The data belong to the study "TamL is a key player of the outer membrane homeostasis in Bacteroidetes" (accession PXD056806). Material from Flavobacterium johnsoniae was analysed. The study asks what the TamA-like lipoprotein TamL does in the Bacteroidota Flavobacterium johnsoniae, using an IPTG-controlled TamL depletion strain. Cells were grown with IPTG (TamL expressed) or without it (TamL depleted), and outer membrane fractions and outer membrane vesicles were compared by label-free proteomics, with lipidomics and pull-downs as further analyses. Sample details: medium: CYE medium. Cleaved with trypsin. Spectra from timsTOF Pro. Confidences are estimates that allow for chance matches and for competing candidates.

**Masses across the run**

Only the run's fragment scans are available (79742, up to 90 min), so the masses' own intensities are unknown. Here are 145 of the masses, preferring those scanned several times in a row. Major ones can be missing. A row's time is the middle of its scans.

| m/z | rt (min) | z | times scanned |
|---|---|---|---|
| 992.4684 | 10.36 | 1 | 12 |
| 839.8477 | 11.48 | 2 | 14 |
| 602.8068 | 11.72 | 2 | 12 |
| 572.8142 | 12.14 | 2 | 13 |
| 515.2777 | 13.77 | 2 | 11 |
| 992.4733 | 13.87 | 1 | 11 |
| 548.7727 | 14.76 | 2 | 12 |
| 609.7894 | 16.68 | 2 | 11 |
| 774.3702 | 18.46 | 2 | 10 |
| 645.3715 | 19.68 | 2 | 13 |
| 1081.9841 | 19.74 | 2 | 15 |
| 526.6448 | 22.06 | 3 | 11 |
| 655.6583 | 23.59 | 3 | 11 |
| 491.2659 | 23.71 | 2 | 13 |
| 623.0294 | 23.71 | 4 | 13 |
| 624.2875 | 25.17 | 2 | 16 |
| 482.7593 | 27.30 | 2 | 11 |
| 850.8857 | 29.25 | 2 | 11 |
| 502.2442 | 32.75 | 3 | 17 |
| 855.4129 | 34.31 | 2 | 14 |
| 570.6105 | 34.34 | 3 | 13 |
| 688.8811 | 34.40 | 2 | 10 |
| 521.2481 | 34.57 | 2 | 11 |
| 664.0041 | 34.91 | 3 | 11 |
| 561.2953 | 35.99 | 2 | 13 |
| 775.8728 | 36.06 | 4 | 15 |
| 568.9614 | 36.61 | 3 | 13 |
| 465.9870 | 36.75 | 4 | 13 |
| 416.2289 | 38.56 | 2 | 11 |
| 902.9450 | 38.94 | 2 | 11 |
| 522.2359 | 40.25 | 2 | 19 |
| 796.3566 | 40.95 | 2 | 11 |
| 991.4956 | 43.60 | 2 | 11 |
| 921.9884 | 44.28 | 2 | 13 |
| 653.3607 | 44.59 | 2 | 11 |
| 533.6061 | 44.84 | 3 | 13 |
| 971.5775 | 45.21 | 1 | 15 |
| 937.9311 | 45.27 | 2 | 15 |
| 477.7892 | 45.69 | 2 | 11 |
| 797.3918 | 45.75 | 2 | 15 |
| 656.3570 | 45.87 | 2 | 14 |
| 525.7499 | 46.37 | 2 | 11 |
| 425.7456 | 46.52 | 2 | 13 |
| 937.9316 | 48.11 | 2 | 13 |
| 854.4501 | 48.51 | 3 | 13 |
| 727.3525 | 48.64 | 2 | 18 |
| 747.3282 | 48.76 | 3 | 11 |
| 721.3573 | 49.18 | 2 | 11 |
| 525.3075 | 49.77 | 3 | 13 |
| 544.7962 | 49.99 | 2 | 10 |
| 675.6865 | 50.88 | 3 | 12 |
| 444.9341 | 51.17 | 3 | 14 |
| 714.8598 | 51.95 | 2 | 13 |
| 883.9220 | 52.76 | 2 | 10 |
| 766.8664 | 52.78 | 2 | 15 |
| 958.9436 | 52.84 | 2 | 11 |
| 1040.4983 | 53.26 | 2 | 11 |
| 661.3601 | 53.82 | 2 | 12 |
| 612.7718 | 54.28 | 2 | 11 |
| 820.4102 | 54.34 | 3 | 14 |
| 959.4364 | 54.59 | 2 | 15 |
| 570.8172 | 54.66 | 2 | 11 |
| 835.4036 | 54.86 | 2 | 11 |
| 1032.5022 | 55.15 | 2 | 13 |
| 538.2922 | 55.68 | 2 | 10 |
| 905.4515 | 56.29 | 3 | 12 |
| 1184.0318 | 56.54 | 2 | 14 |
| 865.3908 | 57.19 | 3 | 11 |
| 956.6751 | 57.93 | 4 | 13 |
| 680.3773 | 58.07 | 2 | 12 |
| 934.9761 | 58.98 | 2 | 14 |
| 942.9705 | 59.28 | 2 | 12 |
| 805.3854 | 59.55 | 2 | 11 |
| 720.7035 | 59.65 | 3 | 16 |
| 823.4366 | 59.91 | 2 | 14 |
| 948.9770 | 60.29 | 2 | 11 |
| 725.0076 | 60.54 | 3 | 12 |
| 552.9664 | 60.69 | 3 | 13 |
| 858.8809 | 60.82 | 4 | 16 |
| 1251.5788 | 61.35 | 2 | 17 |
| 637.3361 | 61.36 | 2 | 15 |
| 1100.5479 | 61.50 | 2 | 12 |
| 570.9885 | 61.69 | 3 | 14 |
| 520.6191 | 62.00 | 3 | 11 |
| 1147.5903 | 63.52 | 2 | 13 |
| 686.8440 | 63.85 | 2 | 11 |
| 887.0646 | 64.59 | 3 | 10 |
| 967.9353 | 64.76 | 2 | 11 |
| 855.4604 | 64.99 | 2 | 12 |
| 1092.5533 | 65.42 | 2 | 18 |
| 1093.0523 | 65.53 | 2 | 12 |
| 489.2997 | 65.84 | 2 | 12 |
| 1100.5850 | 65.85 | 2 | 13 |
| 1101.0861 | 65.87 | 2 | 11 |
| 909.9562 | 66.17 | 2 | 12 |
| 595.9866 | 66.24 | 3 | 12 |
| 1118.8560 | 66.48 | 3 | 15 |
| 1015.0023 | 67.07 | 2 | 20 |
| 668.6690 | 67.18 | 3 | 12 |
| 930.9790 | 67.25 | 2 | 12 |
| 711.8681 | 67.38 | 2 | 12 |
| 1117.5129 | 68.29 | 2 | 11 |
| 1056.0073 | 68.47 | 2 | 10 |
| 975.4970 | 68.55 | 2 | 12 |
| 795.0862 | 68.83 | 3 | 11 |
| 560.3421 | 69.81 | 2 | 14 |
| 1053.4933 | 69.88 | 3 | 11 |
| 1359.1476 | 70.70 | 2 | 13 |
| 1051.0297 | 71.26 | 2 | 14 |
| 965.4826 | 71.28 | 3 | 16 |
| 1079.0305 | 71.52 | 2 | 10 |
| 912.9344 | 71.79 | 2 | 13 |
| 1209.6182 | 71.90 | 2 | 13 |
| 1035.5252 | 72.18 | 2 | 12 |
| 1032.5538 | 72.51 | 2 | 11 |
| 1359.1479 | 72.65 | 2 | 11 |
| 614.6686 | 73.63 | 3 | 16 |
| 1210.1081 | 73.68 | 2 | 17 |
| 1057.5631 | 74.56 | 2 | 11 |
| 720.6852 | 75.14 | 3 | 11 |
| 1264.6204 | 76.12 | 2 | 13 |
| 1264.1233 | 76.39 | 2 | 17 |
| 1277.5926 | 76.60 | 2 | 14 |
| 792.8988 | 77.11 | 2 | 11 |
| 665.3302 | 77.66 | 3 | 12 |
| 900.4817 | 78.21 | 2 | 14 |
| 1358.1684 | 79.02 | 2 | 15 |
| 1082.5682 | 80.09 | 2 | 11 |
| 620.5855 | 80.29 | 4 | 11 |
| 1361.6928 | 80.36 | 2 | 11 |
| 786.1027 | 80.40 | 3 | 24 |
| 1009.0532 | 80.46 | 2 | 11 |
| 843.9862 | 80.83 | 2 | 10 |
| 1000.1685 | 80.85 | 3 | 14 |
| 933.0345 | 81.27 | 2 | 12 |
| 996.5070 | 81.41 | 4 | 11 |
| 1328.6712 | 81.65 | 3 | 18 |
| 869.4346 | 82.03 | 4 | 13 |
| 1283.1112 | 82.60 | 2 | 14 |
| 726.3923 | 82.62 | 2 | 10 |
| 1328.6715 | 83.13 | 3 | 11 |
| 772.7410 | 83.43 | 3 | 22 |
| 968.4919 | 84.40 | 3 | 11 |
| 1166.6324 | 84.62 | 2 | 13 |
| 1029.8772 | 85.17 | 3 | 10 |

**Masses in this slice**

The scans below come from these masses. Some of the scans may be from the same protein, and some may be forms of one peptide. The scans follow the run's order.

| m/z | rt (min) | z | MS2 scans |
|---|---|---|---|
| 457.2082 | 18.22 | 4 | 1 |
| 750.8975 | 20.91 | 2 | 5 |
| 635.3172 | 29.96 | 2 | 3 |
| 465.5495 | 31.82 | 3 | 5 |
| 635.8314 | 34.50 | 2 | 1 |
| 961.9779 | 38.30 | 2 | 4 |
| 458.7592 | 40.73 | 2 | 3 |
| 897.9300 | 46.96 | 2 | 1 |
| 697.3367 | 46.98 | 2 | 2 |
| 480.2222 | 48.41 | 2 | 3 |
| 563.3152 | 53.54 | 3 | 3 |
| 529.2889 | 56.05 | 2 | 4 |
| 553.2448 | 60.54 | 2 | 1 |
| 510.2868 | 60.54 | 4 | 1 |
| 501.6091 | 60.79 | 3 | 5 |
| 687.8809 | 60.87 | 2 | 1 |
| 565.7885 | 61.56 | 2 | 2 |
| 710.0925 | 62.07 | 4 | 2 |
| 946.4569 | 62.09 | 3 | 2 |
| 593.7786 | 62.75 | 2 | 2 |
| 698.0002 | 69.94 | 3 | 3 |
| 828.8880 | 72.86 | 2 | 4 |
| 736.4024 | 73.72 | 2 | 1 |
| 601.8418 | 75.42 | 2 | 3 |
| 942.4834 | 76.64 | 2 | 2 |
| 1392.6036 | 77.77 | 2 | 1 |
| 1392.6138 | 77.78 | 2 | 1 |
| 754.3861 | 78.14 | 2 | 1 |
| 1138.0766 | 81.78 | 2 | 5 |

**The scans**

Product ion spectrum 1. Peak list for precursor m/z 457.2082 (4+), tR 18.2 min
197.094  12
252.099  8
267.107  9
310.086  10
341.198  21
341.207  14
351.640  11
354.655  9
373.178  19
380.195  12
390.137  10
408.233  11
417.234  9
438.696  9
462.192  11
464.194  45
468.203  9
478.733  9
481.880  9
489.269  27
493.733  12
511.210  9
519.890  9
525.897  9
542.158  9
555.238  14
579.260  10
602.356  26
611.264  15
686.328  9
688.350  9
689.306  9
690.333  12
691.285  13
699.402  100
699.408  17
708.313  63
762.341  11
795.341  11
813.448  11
Putative IDs:
  NQSGQHLEHSPFC(cam)ER: 90%
Annotated peaks: 354.655 -> y5²⁺, 380.195 -> internal HLE, 438.696 -> b8-H2O²⁺, 464.194 -> y3, 579.260 -> y9-NH3²⁺, 611.264 -> y4, 691.285 -> y5-NH3, 708.313 -> y5, 795.341 -> y6

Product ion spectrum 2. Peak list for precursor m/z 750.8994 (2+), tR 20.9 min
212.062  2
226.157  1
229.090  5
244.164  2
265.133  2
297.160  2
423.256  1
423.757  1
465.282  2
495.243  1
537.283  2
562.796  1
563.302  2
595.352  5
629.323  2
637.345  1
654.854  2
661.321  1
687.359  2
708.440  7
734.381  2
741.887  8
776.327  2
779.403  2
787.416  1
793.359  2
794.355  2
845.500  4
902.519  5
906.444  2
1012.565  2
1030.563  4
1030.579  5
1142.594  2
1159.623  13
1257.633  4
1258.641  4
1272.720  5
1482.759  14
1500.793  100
Putative IDs:
  NNIEQGHITLHPK: 99%
Annotated peaks: 226.157 -> y2-H2O, 229.090 -> b2, 244.164 -> y2, 423.256 -> y7²⁺, 465.282 -> internal HITL, 495.243 -> b9-H2O²⁺, 595.352 -> y5, 629.323 -> b11²⁺, 708.440 -> y6, 741.887 -> parent-H2O²⁺, 776.327 -> b7-NH3, 793.359 -> b7, 845.500 -> y7, 902.519 -> y8, 906.444 -> b8, 1012.565 -> y9-H2O, 1030.579 -> y9, 1142.594 -> y10-NH3, 1159.623 -> y10, 1257.633 -> b11, 1258.641 -> b11 isotope, 1272.720 -> y11, 1500.793 -> parent

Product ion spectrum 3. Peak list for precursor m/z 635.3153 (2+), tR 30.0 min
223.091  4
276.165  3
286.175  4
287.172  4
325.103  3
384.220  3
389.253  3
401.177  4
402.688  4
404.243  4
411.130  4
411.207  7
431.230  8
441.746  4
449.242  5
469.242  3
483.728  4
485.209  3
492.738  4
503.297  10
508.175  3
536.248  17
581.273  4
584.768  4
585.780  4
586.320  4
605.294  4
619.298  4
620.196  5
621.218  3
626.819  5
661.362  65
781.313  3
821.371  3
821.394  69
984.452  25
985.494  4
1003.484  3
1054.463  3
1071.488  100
Putative IDs:
  VVSYC(cam)GTNLTR: 99%
Annotated peaks: 276.165 -> y2, 286.175 -> b3, 389.253 -> y3, 402.688 -> y7-NH3²⁺, 411.130 -> internal SYC(cam), 411.207 -> y7²⁺, 431.230 -> b4-H2O, 449.242 -> b4, 483.728 -> y8-H2O²⁺, 492.738 -> y8²⁺, 503.297 -> y4, 536.248 -> y9²⁺, 585.780 -> y10²⁺, 586.320 -> y5-H2O, 661.362 -> y6, 821.394 -> y7, 984.452 -> y8, 1054.463 -> y9-NH3, 1071.488 -> y9

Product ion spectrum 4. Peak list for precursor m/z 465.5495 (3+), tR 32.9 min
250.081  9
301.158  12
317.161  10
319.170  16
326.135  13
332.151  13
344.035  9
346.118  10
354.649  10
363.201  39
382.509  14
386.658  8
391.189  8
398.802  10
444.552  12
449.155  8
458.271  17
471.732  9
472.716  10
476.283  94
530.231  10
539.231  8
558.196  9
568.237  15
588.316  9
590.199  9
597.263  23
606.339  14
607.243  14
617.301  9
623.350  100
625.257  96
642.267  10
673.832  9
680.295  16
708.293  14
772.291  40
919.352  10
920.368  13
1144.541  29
Putative IDs:
  SVHEDGM(ox)FLTSR: 90%
Annotated peaks: 363.201 -> y3, 458.271 -> y4-H2O, 476.283 -> y4, 568.237 -> b5, 597.263 -> a6, 607.243 -> b6-H2O, 623.350 -> y5, 625.257 -> b6, 708.293 -> b7-CH4SO, 772.291 -> b7, 919.352 -> b8, 1144.541 -> y10-CH4SO

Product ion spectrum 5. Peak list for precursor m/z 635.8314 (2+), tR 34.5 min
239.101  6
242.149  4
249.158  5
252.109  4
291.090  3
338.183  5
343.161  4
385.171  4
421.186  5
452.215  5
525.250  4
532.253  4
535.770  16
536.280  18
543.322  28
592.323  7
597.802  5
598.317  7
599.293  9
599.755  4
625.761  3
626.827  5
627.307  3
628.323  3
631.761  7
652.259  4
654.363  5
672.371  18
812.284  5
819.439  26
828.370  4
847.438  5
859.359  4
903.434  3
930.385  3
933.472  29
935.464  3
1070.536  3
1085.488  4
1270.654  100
Putative IDs:
  SIHNFEPITGR: 99%
Annotated peaks: 252.109 -> internal HN, 338.183 -> b3, 535.770 -> y9²⁺, 543.322 -> y5, 592.323 -> y10²⁺, 599.293 -> b5, 626.827 -> parent-H2O²⁺, 627.307 -> parent-NH3²⁺, 654.363 -> y6-H2O, 672.371 -> y6, 819.439 -> y7, 933.472 -> y8, 1070.536 -> y9, 1270.654 -> parent

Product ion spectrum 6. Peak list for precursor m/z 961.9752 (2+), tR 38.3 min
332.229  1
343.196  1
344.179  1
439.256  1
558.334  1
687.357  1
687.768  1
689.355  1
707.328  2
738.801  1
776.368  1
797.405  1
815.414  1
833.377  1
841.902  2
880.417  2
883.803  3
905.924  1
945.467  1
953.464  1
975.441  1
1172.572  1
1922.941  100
Putative IDs:
  LETIQTEFNASQNDGKK: 90%
Annotated peaks: 332.229 -> y3, 344.179 -> b3, 439.256 -> b4-H2O, 689.355 -> y6, 797.405 -> b7-H2O, 815.414 -> b7, 880.417 -> b16-NH3²⁺, 945.467 -> b8-NH3, 953.464 -> parent-NH3²⁺, 1922.941 -> parent

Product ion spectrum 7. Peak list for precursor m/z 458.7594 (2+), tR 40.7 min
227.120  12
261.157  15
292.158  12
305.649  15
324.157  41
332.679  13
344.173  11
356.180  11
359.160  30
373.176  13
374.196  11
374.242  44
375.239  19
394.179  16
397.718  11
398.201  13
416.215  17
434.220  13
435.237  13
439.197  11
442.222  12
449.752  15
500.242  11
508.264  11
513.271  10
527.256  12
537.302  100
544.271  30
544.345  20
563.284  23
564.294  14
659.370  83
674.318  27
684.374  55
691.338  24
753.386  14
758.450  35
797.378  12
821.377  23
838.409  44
Putative IDs:
  TGVDLGNLK: 95%
Annotated peaks: 373.176 -> b4, 374.242 -> y3, 449.752 -> parent-H2O²⁺, 544.345 -> y5, 659.370 -> y6, 753.386 -> b8-NH3, 758.450 -> y7
Further peaks fit a co-eluting peptide: FGKTEQFYLGGK (3+, m/z 458.91): 261.157 -> y3, 537.302 -> y5, 563.284 -> b5, 684.374 -> y6, 838.409 -> b7

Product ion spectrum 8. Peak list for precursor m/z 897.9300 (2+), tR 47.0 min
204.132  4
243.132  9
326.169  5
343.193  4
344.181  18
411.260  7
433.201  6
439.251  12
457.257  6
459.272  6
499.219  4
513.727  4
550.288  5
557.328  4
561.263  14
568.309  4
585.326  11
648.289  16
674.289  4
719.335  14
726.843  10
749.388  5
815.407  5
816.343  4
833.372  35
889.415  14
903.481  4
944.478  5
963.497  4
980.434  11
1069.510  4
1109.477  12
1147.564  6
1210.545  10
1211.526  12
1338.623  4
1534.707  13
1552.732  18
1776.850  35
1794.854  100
Relative to scan 6, this peptide measures about 128.09 Da lighter. The peaks in common include scan 6's b3 and b7. Moved by the same mass: scan 6's y3 to 204.132 (y2 here), y6 to 561.263 (y5 here).
Putative IDs:
  LETIQTEFNASQNDGK: 99%
Annotated peaks: 204.132 -> y2, 243.132 -> b2, 326.169 -> b3-H2O, 343.193 -> internal TIQ, 344.181 -> b3, 433.201 -> y4, 439.251 -> b4-H2O, 457.257 -> b4, 557.328 -> a5, 561.263 -> y5, 568.309 -> b5-NH3, 585.326 -> b5, 648.289 -> y6, 719.335 -> y7, 815.407 -> b7, 816.343 -> y8-NH3, 833.372 -> y8, 889.415 -> parent-NH3²⁺, 944.478 -> b8-H2O, 980.434 -> y9, 1109.477 -> y10, 1147.564 -> b10, 1210.545 -> y11, 1534.707 -> y14-H2O, 1552.732 -> y14

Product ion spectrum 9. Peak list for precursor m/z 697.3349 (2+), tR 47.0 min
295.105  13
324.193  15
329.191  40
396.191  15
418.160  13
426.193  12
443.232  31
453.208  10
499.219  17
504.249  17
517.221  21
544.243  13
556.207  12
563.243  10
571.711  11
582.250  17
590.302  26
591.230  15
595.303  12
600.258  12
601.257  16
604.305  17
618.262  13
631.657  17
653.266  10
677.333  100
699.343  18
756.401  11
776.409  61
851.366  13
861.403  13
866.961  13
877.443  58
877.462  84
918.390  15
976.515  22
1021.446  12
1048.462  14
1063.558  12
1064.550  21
Putative IDs:
  DAGSSVTVSFNPGR: 99%
Annotated peaks: 329.191 -> y3, 418.160 -> b5, 443.232 -> y4, 499.219 -> b6-H2O, 517.221 -> b6, 590.302 -> y5, 595.303 -> y12-H2O²⁺, 600.258 -> b7-H2O, 604.305 -> y12²⁺, 618.262 -> b7, 677.333 -> y6, 699.343 -> b8-H2O, 776.409 -> y7, 877.462 -> y8, 976.515 -> y9, 1048.462 -> b11-NH3, 1063.558 -> y10

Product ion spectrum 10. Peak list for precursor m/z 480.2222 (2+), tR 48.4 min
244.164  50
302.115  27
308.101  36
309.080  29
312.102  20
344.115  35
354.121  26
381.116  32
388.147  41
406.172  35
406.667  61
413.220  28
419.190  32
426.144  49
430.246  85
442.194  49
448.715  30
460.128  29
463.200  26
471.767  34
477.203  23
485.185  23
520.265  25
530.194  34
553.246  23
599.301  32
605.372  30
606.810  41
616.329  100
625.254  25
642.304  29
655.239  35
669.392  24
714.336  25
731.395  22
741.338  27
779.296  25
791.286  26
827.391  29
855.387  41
Putative IDs:
  NNDWWPK: 90%
Annotated peaks: 244.164 -> y2, 344.115 -> b3, 413.220 -> y3-NH3, 430.246 -> y3, 530.194 -> b4, 599.301 -> y4-NH3, 616.329 -> y4, 714.336 -> y5-NH3, 827.391 -> y6-H2O

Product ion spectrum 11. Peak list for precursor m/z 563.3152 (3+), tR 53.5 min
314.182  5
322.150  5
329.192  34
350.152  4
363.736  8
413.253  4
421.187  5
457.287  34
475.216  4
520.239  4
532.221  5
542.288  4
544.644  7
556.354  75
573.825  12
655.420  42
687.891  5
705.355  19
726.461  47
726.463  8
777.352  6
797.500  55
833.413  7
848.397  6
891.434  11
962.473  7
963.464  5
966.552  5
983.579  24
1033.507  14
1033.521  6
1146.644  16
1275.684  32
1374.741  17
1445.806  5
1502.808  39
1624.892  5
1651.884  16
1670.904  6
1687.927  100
Putative IDs:
  GKGAVEYWAAVVKPGR: 99%
Annotated peaks: 314.182 -> b4, 329.192 -> y3, 350.152 -> internal YW, 363.736 -> y7²⁺, 413.253 -> b5, 421.187 -> internal YWA, 457.287 -> y4, 542.288 -> b6, 556.354 -> y5, 573.825 -> y10²⁺, 655.420 -> y6, 705.355 -> b7, 726.463 -> y7, 797.500 -> y8, 891.434 -> b8, 962.473 -> b9, 966.552 -> y9-NH3, 983.579 -> y9, 1033.507 -> b10, 1146.644 -> y10, 1275.684 -> y11, 1374.741 -> y12, 1445.806 -> y13, 1502.808 -> y14, 1687.927 -> parent

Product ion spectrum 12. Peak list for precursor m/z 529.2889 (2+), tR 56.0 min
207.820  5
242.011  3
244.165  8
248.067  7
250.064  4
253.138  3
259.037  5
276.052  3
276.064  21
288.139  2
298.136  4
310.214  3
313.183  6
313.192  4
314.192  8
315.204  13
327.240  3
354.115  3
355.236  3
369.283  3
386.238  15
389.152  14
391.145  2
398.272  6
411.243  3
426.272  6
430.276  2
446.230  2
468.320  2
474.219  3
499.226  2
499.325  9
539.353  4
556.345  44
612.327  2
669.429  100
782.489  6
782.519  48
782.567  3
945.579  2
Putative IDs:
  DC(cam)IIGLAAPK: 99%
Annotated peaks: 244.165 -> y2, 248.067 -> a2, 276.064 -> b2, 315.204 -> y3, 355.236 -> internal IGLA, 386.238 -> y4, 389.152 -> b3, 499.325 -> y5, 556.345 -> y6, 669.429 -> y7, 782.519 -> y8

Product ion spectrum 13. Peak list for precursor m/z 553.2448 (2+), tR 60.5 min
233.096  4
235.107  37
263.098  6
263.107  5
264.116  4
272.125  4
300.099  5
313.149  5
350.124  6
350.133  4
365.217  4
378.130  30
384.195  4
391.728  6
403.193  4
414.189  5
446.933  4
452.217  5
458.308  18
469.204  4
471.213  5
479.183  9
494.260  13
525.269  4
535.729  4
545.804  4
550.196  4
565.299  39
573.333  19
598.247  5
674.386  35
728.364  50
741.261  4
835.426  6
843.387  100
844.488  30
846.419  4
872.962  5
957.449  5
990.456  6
Putative IDs:
  DFDYAEAFK: 99%
Annotated peaks: 235.107 -> a2, 263.098 -> b2, 272.125 -> internal AEA, 350.133 -> a3, 365.217 -> y3, 378.130 -> b3, 494.260 -> y4, 565.299 -> y5, 728.364 -> y6, 741.261 -> b6, 843.387 -> y7, 990.456 -> y8
Further peaks fit a co-eluting peptide: EMGLTDGLIR (2+, m/z 552.79): 458.308 -> y4, 573.333 -> y5, 674.386 -> y6, 844.488 -> y8

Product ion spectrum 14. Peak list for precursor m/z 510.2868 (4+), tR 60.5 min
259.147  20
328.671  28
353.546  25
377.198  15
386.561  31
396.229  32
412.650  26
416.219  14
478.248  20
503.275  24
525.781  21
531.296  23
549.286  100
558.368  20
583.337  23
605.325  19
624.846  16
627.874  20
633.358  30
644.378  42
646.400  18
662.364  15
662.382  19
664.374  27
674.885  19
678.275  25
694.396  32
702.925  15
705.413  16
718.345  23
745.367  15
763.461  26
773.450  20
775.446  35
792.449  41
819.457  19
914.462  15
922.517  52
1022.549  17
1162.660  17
Putative IDs:
  TLEEPPKHAIFILATTEK: 90%
Annotated peaks: 377.198 -> y3, 478.248 -> y4, 531.296 -> internal PPKHA, 549.286 -> y5, 644.378 -> internal PPKHAI, 662.364 -> y6, 694.396 -> internal PKHAIF, 775.446 -> y7, 914.462 -> b8-H2O, 922.517 -> y8

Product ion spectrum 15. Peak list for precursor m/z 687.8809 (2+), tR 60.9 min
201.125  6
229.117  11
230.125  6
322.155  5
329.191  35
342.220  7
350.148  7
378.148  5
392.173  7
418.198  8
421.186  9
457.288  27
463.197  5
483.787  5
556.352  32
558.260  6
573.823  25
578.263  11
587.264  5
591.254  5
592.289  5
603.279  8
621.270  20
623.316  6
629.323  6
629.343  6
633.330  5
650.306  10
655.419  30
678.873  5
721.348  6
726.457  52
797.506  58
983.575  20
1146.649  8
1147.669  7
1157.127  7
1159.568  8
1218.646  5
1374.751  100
Against scan 11, the neutral mass is about 313.18 Da lighter. The peaks in common include that scan's y4, y5, y6, y7, y8, y9, y10 and y10²⁺. Shifted by that mass: scan 11's b6 to 229.117 (b2 here), b8 to 578.263 (b4 here).
Putative IDs:
  VEYWAAVVKPGR: 99%
Annotated peaks: 201.125 -> a2, 229.117 -> b2, 322.155 -> internal YW-CO, 329.191 -> y3, 350.148 -> internal YW, 421.186 -> internal YWA, 457.288 -> y4, 483.787 -> y9-NH3²⁺, 556.352 -> y5, 573.823 -> y10²⁺, 578.263 -> b4, 629.343 -> y11-H2O²⁺, 655.419 -> y6, 678.873 -> parent-H2O²⁺, 726.457 -> y7, 797.506 -> y8, 983.575 -> y9, 1146.649 -> y10, 1374.751 -> parent

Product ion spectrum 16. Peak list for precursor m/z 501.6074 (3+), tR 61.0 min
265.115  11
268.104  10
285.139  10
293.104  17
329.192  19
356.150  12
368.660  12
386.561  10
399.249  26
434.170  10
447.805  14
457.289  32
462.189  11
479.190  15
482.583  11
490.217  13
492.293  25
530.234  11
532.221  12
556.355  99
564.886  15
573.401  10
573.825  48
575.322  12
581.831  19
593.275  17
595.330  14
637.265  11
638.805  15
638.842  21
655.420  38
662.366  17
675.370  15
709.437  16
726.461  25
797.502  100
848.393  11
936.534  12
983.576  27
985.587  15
Relative to scan 15, this peptide measures about 128.05 Da heavier. Recurring here: scan 15's y3, y4, y5, y6, y7, y8, y9 and y10²⁺.
Putative IDs:
  GAVEYWAAVVKPGR: 99%
Annotated peaks: 329.192 -> y3, 399.249 -> y8²⁺, 457.289 -> y4, 479.190 -> internal EYW, 492.293 -> y9²⁺, 556.355 -> y5, 573.825 -> y10²⁺, 655.420 -> y6, 709.437 -> y7-NH3, 726.461 -> y7, 797.502 -> y8, 848.393 -> b8, 983.576 -> y9

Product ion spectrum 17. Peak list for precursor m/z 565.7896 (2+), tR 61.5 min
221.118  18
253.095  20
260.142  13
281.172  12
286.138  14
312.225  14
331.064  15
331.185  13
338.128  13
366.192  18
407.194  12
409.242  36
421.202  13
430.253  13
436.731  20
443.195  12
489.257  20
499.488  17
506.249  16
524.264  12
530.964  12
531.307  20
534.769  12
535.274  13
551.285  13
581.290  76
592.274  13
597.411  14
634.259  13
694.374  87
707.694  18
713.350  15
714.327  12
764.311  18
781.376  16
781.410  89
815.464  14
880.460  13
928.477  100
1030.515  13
Putative IDs:
  TTFSLGDYVK: 99%
Annotated peaks: 286.138 -> internal LGD, 409.242 -> y3, 524.264 -> y4, 581.290 -> y5, 694.374 -> y6, 781.410 -> y7, 928.477 -> y8

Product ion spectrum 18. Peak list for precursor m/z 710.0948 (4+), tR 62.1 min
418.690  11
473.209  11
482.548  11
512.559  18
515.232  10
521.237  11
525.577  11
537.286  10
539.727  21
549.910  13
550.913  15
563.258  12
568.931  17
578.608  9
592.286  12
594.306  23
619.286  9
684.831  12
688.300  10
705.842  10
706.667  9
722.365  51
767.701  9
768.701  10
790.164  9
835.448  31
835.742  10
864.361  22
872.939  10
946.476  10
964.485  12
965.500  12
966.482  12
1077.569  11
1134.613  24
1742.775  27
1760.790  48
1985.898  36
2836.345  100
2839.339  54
Putative IDs:
  THGAASSDHVDKEPEAAGLELQGFGWK: 90%
Annotated peaks: 473.209 -> b10-H2O²⁺, 521.237 -> b15³⁺, 537.286 -> y4, 539.727 -> b11²⁺, 594.306 -> y5, 684.831 -> y26⁴⁺, 705.842 -> parent-NH3⁴⁺, 722.365 -> y6, 767.701 -> b23³⁺, 835.448 -> y7, 864.361 -> b9, 946.476 -> y8-H2O, 964.485 -> y8, 1077.569 -> y9, 1134.613 -> y10, 1742.775 -> b18-H2O, 1760.790 -> b18, 1985.898 -> b20-NH3

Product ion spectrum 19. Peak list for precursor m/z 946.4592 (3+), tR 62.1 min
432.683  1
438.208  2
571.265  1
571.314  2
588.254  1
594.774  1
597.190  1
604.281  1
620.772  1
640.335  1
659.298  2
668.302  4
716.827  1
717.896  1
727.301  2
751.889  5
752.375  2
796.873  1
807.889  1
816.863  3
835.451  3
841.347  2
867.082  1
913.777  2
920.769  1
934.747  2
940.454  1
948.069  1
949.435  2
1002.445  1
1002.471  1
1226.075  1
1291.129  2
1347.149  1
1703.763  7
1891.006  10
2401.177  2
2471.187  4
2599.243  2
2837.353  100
Putative IDs:
  THGAASSDHVDKEPEAAGLELQGFGWK: 90%
Annotated peaks: 432.683 -> b9²⁺, 438.208 -> b5, 594.774 -> b12-H2O²⁺, 659.298 -> b13-H2O²⁺, 668.302 -> b13²⁺, 716.827 -> b14²⁺, 727.301 -> b8, 751.889 -> y14²⁺, 807.889 -> y15-NH3²⁺, 816.863 -> b16²⁺, 835.451 -> y7, 867.082 -> y25³⁺, 940.454 -> parent-H2O³⁺, 1291.129 -> y25-H2O²⁺, 1703.763 -> b17, 2471.187 -> y23, 2599.243 -> y25, 2837.353 -> parent

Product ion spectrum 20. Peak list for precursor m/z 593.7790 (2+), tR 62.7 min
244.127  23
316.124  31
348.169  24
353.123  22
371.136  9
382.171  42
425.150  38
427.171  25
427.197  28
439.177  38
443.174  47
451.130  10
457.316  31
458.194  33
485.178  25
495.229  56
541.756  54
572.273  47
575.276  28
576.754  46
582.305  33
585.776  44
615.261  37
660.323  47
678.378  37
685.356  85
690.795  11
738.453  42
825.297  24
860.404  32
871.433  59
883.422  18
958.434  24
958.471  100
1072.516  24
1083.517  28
Putative IDs:
  NNSWLYFDK: 99%
Annotated peaks: 244.127 -> y2-H2O, 316.124 -> b3, 485.178 -> b4-NH3, 572.273 -> y4, 685.356 -> y5, 871.433 -> y6, 958.471 -> y7, 1072.516 -> y8

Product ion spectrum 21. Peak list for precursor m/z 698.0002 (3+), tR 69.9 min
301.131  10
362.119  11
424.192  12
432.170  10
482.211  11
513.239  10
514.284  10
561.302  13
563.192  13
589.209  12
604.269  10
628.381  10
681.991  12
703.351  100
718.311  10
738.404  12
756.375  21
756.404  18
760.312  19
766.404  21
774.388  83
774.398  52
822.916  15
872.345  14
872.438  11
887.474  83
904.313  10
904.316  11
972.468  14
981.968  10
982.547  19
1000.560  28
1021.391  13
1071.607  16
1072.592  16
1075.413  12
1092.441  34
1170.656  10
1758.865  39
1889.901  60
Putative IDs:
  MAMNDEETVALIAGGHTFGK: 99%
Annotated peaks: 563.192 -> b5, 703.351 -> y7, 756.375 -> y8-H2O, 756.404 -> y15-H2O²⁺, 774.388 -> y8, 822.916 -> y16²⁺, 887.474 -> y9, 904.316 -> b8-H2O, 972.468 -> y19-NH3²⁺, 982.547 -> y10-H2O, 1000.560 -> y10, 1021.391 -> b9, 1071.607 -> y11, 1075.413 -> b10-NH3, 1092.441 -> b10, 1170.656 -> y12, 1758.865 -> y17, 1889.901 -> y18

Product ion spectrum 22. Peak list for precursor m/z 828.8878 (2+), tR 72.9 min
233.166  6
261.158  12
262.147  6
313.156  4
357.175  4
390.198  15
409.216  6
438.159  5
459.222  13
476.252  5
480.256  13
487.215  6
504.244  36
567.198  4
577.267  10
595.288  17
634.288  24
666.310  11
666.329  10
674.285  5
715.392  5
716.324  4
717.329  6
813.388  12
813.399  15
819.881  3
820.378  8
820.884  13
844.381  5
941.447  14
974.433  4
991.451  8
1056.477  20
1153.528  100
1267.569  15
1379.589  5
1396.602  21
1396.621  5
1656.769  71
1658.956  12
Putative IDs:
  FLENPDQFADAFSR: 99%
Annotated peaks: 233.166 -> a2, 261.158 -> b2, 262.147 -> y2, 357.175 -> internal LEN, 390.198 -> b3, 409.216 -> y3, 476.252 -> a4, 480.256 -> y4, 487.215 -> b4-NH3, 504.244 -> b4, 577.267 -> y10²⁺, 595.288 -> y5, 634.288 -> y11²⁺, 666.329 -> y6, 716.324 -> b6, 813.388 -> y7, 819.881 -> parent-H2O²⁺, 820.378 -> parent-NH3²⁺, 820.884 -> parent-NH3²⁺ isotope, 844.381 -> b7, 941.447 -> y8, 974.433 -> b8-NH3, 991.451 -> b8, 1056.477 -> y9, 1153.528 -> y10, 1267.569 -> y11, 1379.589 -> y12-NH3, 1396.621 -> y12, 1656.769 -> parent

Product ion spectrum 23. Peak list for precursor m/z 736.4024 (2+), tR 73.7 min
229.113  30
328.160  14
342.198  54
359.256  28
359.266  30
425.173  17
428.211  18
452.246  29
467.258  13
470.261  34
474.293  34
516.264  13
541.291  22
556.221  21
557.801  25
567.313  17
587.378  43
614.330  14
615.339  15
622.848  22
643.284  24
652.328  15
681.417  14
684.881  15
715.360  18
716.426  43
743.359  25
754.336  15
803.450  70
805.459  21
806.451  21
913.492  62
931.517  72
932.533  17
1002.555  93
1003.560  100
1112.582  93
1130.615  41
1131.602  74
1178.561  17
Putative IDs:
  DLLQAQSELDVLK: 99%
Annotated peaks: 328.160 -> internal QAQ, 342.198 -> b3, 359.266 -> y3, 452.246 -> b4-H2O, 470.261 -> b4, 474.293 -> y4, 541.291 -> b5, 587.378 -> y5, 652.328 -> b6-NH3, 716.426 -> y6, 803.450 -> y7, 913.492 -> y8-H2O, 931.517 -> y8, 1002.555 -> y9, 1003.560 -> y9 isotope, 1112.582 -> y10-H2O, 1130.615 -> y10

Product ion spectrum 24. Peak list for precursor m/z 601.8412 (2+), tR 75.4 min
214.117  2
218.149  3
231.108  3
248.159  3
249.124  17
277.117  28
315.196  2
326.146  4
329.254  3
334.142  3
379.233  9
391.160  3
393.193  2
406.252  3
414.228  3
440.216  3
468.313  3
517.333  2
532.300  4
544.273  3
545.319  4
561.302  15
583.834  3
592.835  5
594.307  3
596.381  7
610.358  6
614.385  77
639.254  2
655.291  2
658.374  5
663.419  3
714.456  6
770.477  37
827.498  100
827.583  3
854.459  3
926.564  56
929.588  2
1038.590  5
Putative IDs:
  FEVGGVPLSVAK: 99%
Annotated peaks: 214.117 -> internal VGG, 218.149 -> y2, 249.124 -> a2, 277.117 -> b2, 517.333 -> y5, 592.835 -> parent-H2O²⁺, 614.385 -> y6, 770.477 -> y8, 827.498 -> y9, 926.564 -> y10

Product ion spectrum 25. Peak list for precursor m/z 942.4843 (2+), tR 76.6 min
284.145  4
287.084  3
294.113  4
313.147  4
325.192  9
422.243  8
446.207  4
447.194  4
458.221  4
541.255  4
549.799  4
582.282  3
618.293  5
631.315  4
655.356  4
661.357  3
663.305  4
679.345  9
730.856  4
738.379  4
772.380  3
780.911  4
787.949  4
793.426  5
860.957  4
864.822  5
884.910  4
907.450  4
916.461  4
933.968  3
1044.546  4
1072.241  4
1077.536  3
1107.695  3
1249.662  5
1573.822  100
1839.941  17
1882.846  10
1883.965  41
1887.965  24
Putative IDs:
  YFPNLTDLQIEQFQK: 90%
Annotated peaks: 325.192 -> internal PNL, 422.243 -> y3, 618.293 -> b5-NH3, 679.345 -> y5, 860.957 -> y14²⁺, 933.968 -> parent-NH3²⁺, 1249.662 -> y10, 1573.822 -> y13, 1883.965 -> parent

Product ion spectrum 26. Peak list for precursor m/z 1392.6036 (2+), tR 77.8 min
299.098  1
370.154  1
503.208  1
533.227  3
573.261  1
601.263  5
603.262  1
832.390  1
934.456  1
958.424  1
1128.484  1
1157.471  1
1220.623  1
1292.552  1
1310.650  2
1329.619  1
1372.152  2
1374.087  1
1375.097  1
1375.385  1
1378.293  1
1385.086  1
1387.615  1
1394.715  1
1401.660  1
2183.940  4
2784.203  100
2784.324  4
Putative IDs:
  ADVWEPDESVYWGSETTWLGGDER: 60%
  none of these: 40%
Annotated peaks: 533.227 -> y5, 573.261 -> a5, 601.263 -> b5, 832.390 -> y7, 1128.484 -> b10, 2183.940 -> y19, 2784.203 -> parent

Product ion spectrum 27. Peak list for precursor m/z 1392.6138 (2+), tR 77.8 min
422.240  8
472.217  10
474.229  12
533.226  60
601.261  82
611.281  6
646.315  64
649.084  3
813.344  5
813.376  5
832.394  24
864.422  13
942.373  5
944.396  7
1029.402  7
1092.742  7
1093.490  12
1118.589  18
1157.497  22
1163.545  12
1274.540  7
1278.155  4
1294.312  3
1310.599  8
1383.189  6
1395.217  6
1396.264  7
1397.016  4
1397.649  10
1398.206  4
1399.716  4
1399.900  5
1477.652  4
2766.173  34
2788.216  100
Putative IDs:
  ADVWEPDESVYWGSETTWLGGDER: 90%
Annotated peaks: 472.217 -> b4, 533.226 -> y5, 601.261 -> b5, 646.315 -> y6, 813.344 -> b7, 832.394 -> y7, 942.373 -> b8, 1029.402 -> b9, 1163.545 -> y10, 1477.652 -> b12

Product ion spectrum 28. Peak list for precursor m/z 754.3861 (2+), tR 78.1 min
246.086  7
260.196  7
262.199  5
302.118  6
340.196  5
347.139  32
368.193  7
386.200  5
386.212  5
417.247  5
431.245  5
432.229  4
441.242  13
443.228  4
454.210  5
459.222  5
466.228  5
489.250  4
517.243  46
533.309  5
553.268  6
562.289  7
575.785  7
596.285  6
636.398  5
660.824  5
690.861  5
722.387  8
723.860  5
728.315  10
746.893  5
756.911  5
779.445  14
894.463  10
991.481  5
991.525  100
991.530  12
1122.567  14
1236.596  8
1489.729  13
Putative IDs:
  AVTNMPDFVSWIK: 99%
Annotated peaks: 260.196 -> y2, 347.139 -> internal TNM, 368.193 -> b4-H2O, 386.200 -> b4, 459.222 -> internal PDFV, 489.250 -> a5, 517.243 -> b5, 533.309 -> y4, 553.268 -> y9-NH3²⁺, 596.285 -> b6-H2O, 660.824 -> y11-NH3²⁺, 779.445 -> y6, 894.463 -> y7, 991.525 -> y8, 1122.567 -> y9, 1236.596 -> y10

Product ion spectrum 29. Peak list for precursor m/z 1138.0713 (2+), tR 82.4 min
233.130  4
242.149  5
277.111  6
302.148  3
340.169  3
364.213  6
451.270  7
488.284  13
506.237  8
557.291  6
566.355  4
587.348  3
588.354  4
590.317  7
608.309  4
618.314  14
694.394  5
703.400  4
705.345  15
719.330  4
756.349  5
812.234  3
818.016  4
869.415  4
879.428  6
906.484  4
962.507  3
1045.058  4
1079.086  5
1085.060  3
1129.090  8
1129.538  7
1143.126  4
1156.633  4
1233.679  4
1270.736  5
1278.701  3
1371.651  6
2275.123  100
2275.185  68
Putative IDs:
  EFLDISSIDYNGLDELIYR: 60%
  none of these: 40%
Annotated peaks: 451.270 -> y3, 590.317 -> a5, 618.314 -> b5, 705.345 -> b6, 1129.538 -> parent-NH3²⁺, 2275.123 -> parent
Further peaks fit a co-eluting peptide: VAGVTESSFQLIDNINVGGQVK (2+, m/z 1138.10): 488.284 -> y5, 557.291 -> b6, 587.348 -> y6, 1156.633 -> y11

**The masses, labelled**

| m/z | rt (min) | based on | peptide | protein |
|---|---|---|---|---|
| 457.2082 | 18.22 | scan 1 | NQSGQHLEHSPFC(cam)ER | Homogentisate 1,2-dioxygenase (A5FM05) |
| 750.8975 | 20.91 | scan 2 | NNIEQGHITLHPK | Homogentisate 1,2-dioxygenase (A5FM05) |
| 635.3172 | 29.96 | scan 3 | VVSYC(cam)GTNLTR | dnaX |
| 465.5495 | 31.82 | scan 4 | SVHEDGM(ox)FLTSR | rplP |
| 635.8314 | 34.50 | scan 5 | SIHNFEPITGR | Homogentisate 1,2-dioxygenase (A5FM05) |
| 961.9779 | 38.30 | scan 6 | LETIQTEFNASQNDGKK | katG |
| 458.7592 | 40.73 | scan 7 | TGVDLGNLK | 3-dehydroquinate synthase (A0A1M5UYG7) |
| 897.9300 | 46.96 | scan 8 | LETIQTEFNASQNDGK | katG |
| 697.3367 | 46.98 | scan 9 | DAGSSVTVSFNPGR | katG |
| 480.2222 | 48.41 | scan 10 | NNDWWPK | katG |
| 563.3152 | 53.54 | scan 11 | GKGAVEYWAAVVKPGR | rplP |
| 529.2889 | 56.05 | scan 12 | DC(cam)IIGLAAPK | Homogentisate 1,2-dioxygenase (A5FM05) |
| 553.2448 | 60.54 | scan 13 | DFDYAEAFK | katG |
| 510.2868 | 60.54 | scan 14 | TLEEPPKHAIFILATTEK | dnaX |
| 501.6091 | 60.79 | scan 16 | GAVEYWAAVVKPGR | rplP |
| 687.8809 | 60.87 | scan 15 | VEYWAAVVKPGR | rplP |
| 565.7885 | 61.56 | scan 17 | TTFSLGDYVK | Efflux transporter, RND family, MFP subunit (A5FBX5) |
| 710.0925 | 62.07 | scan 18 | THGAASSDHVDKEPEAAGLELQGFGWK | katG |
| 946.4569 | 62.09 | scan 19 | THGAASSDHVDKEPEAAGLELQGFGWK | katG |
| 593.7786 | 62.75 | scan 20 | NNSWLYFDK | Efflux transporter, RND family, MFP subunit (A5FBX5) |
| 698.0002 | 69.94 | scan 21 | MAMNDEETVALIAGGHTFGK | katG |
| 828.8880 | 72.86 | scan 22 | FLENPDQFADAFSR | katG |
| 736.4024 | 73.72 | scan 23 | DLLQAQSELDVLK | Efflux transporter, RND family, MFP subunit (A5FBX5) |
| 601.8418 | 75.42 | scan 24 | FEVGGVPLSVAK | rplP |
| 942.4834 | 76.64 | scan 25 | YFPNLTDLQIEQFQK | rsmG |
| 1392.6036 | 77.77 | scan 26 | ADVWEPDESVYWGSETTWLGGDER (uncertain) | katG, if the peptide is right |
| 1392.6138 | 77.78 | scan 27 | ADVWEPDESVYWGSETTWLGGDER | katG |
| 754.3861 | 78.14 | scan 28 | AVTNMPDFVSWIK | rsmG |
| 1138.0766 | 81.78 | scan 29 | EFLDISSIDYNGLDELIYR (uncertain) | 3-dehydroquinate synthase (A0A1M5UYG7), if the peptide is right |

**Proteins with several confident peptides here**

- Scans 1, 2, 5 and 12: 4 peptides of Homogentisate 1,2-dioxygenase (Fjoh_0728, A5FM05). These scans cover residues 99-108, 185-199, 251-261 and 320-332 of its 385 residues.
- Scans 3 and 14: 2 peptides of DNA polymerase III subunit gamma/tau (dnaX, A5FB95). These scans cover residues 131-148 and 213-223 of its 361 residues.
- Scans 4, 11, 15, 16 and 24: 5 peptides of Large ribosomal subunit protein uL16 (rplP, A5FMZ3). These scans cover residues 36-47, 88-103 and 106-117 of its 141 residues.
- Scans 6, 8, 9, 10, 13, 18, 19, 21, 22 and 27: 9 peptides of Catalase-peroxidase (katG, A5FD11). These scans cover residues 28-34, 54-62, 181-204, 273-319, 414-427, 537-553 and 574-587 of its 757 residues. Scan 26 may belong here too.
- Scans 17, 20 and 23: 3 peptides of Efflux transporter, RND family, MFP subunit (Fjoh_4294, A5FBX5). These scans cover residues 82-91, 141-153 and 331-339 of its 361 residues.
- Scans 25 and 28: 2 peptides of Ribosomal RNA small subunit methyltransferase G (rsmG, A5FJ42). These scans cover residues 7-21 and 136-148 of its 209 residues.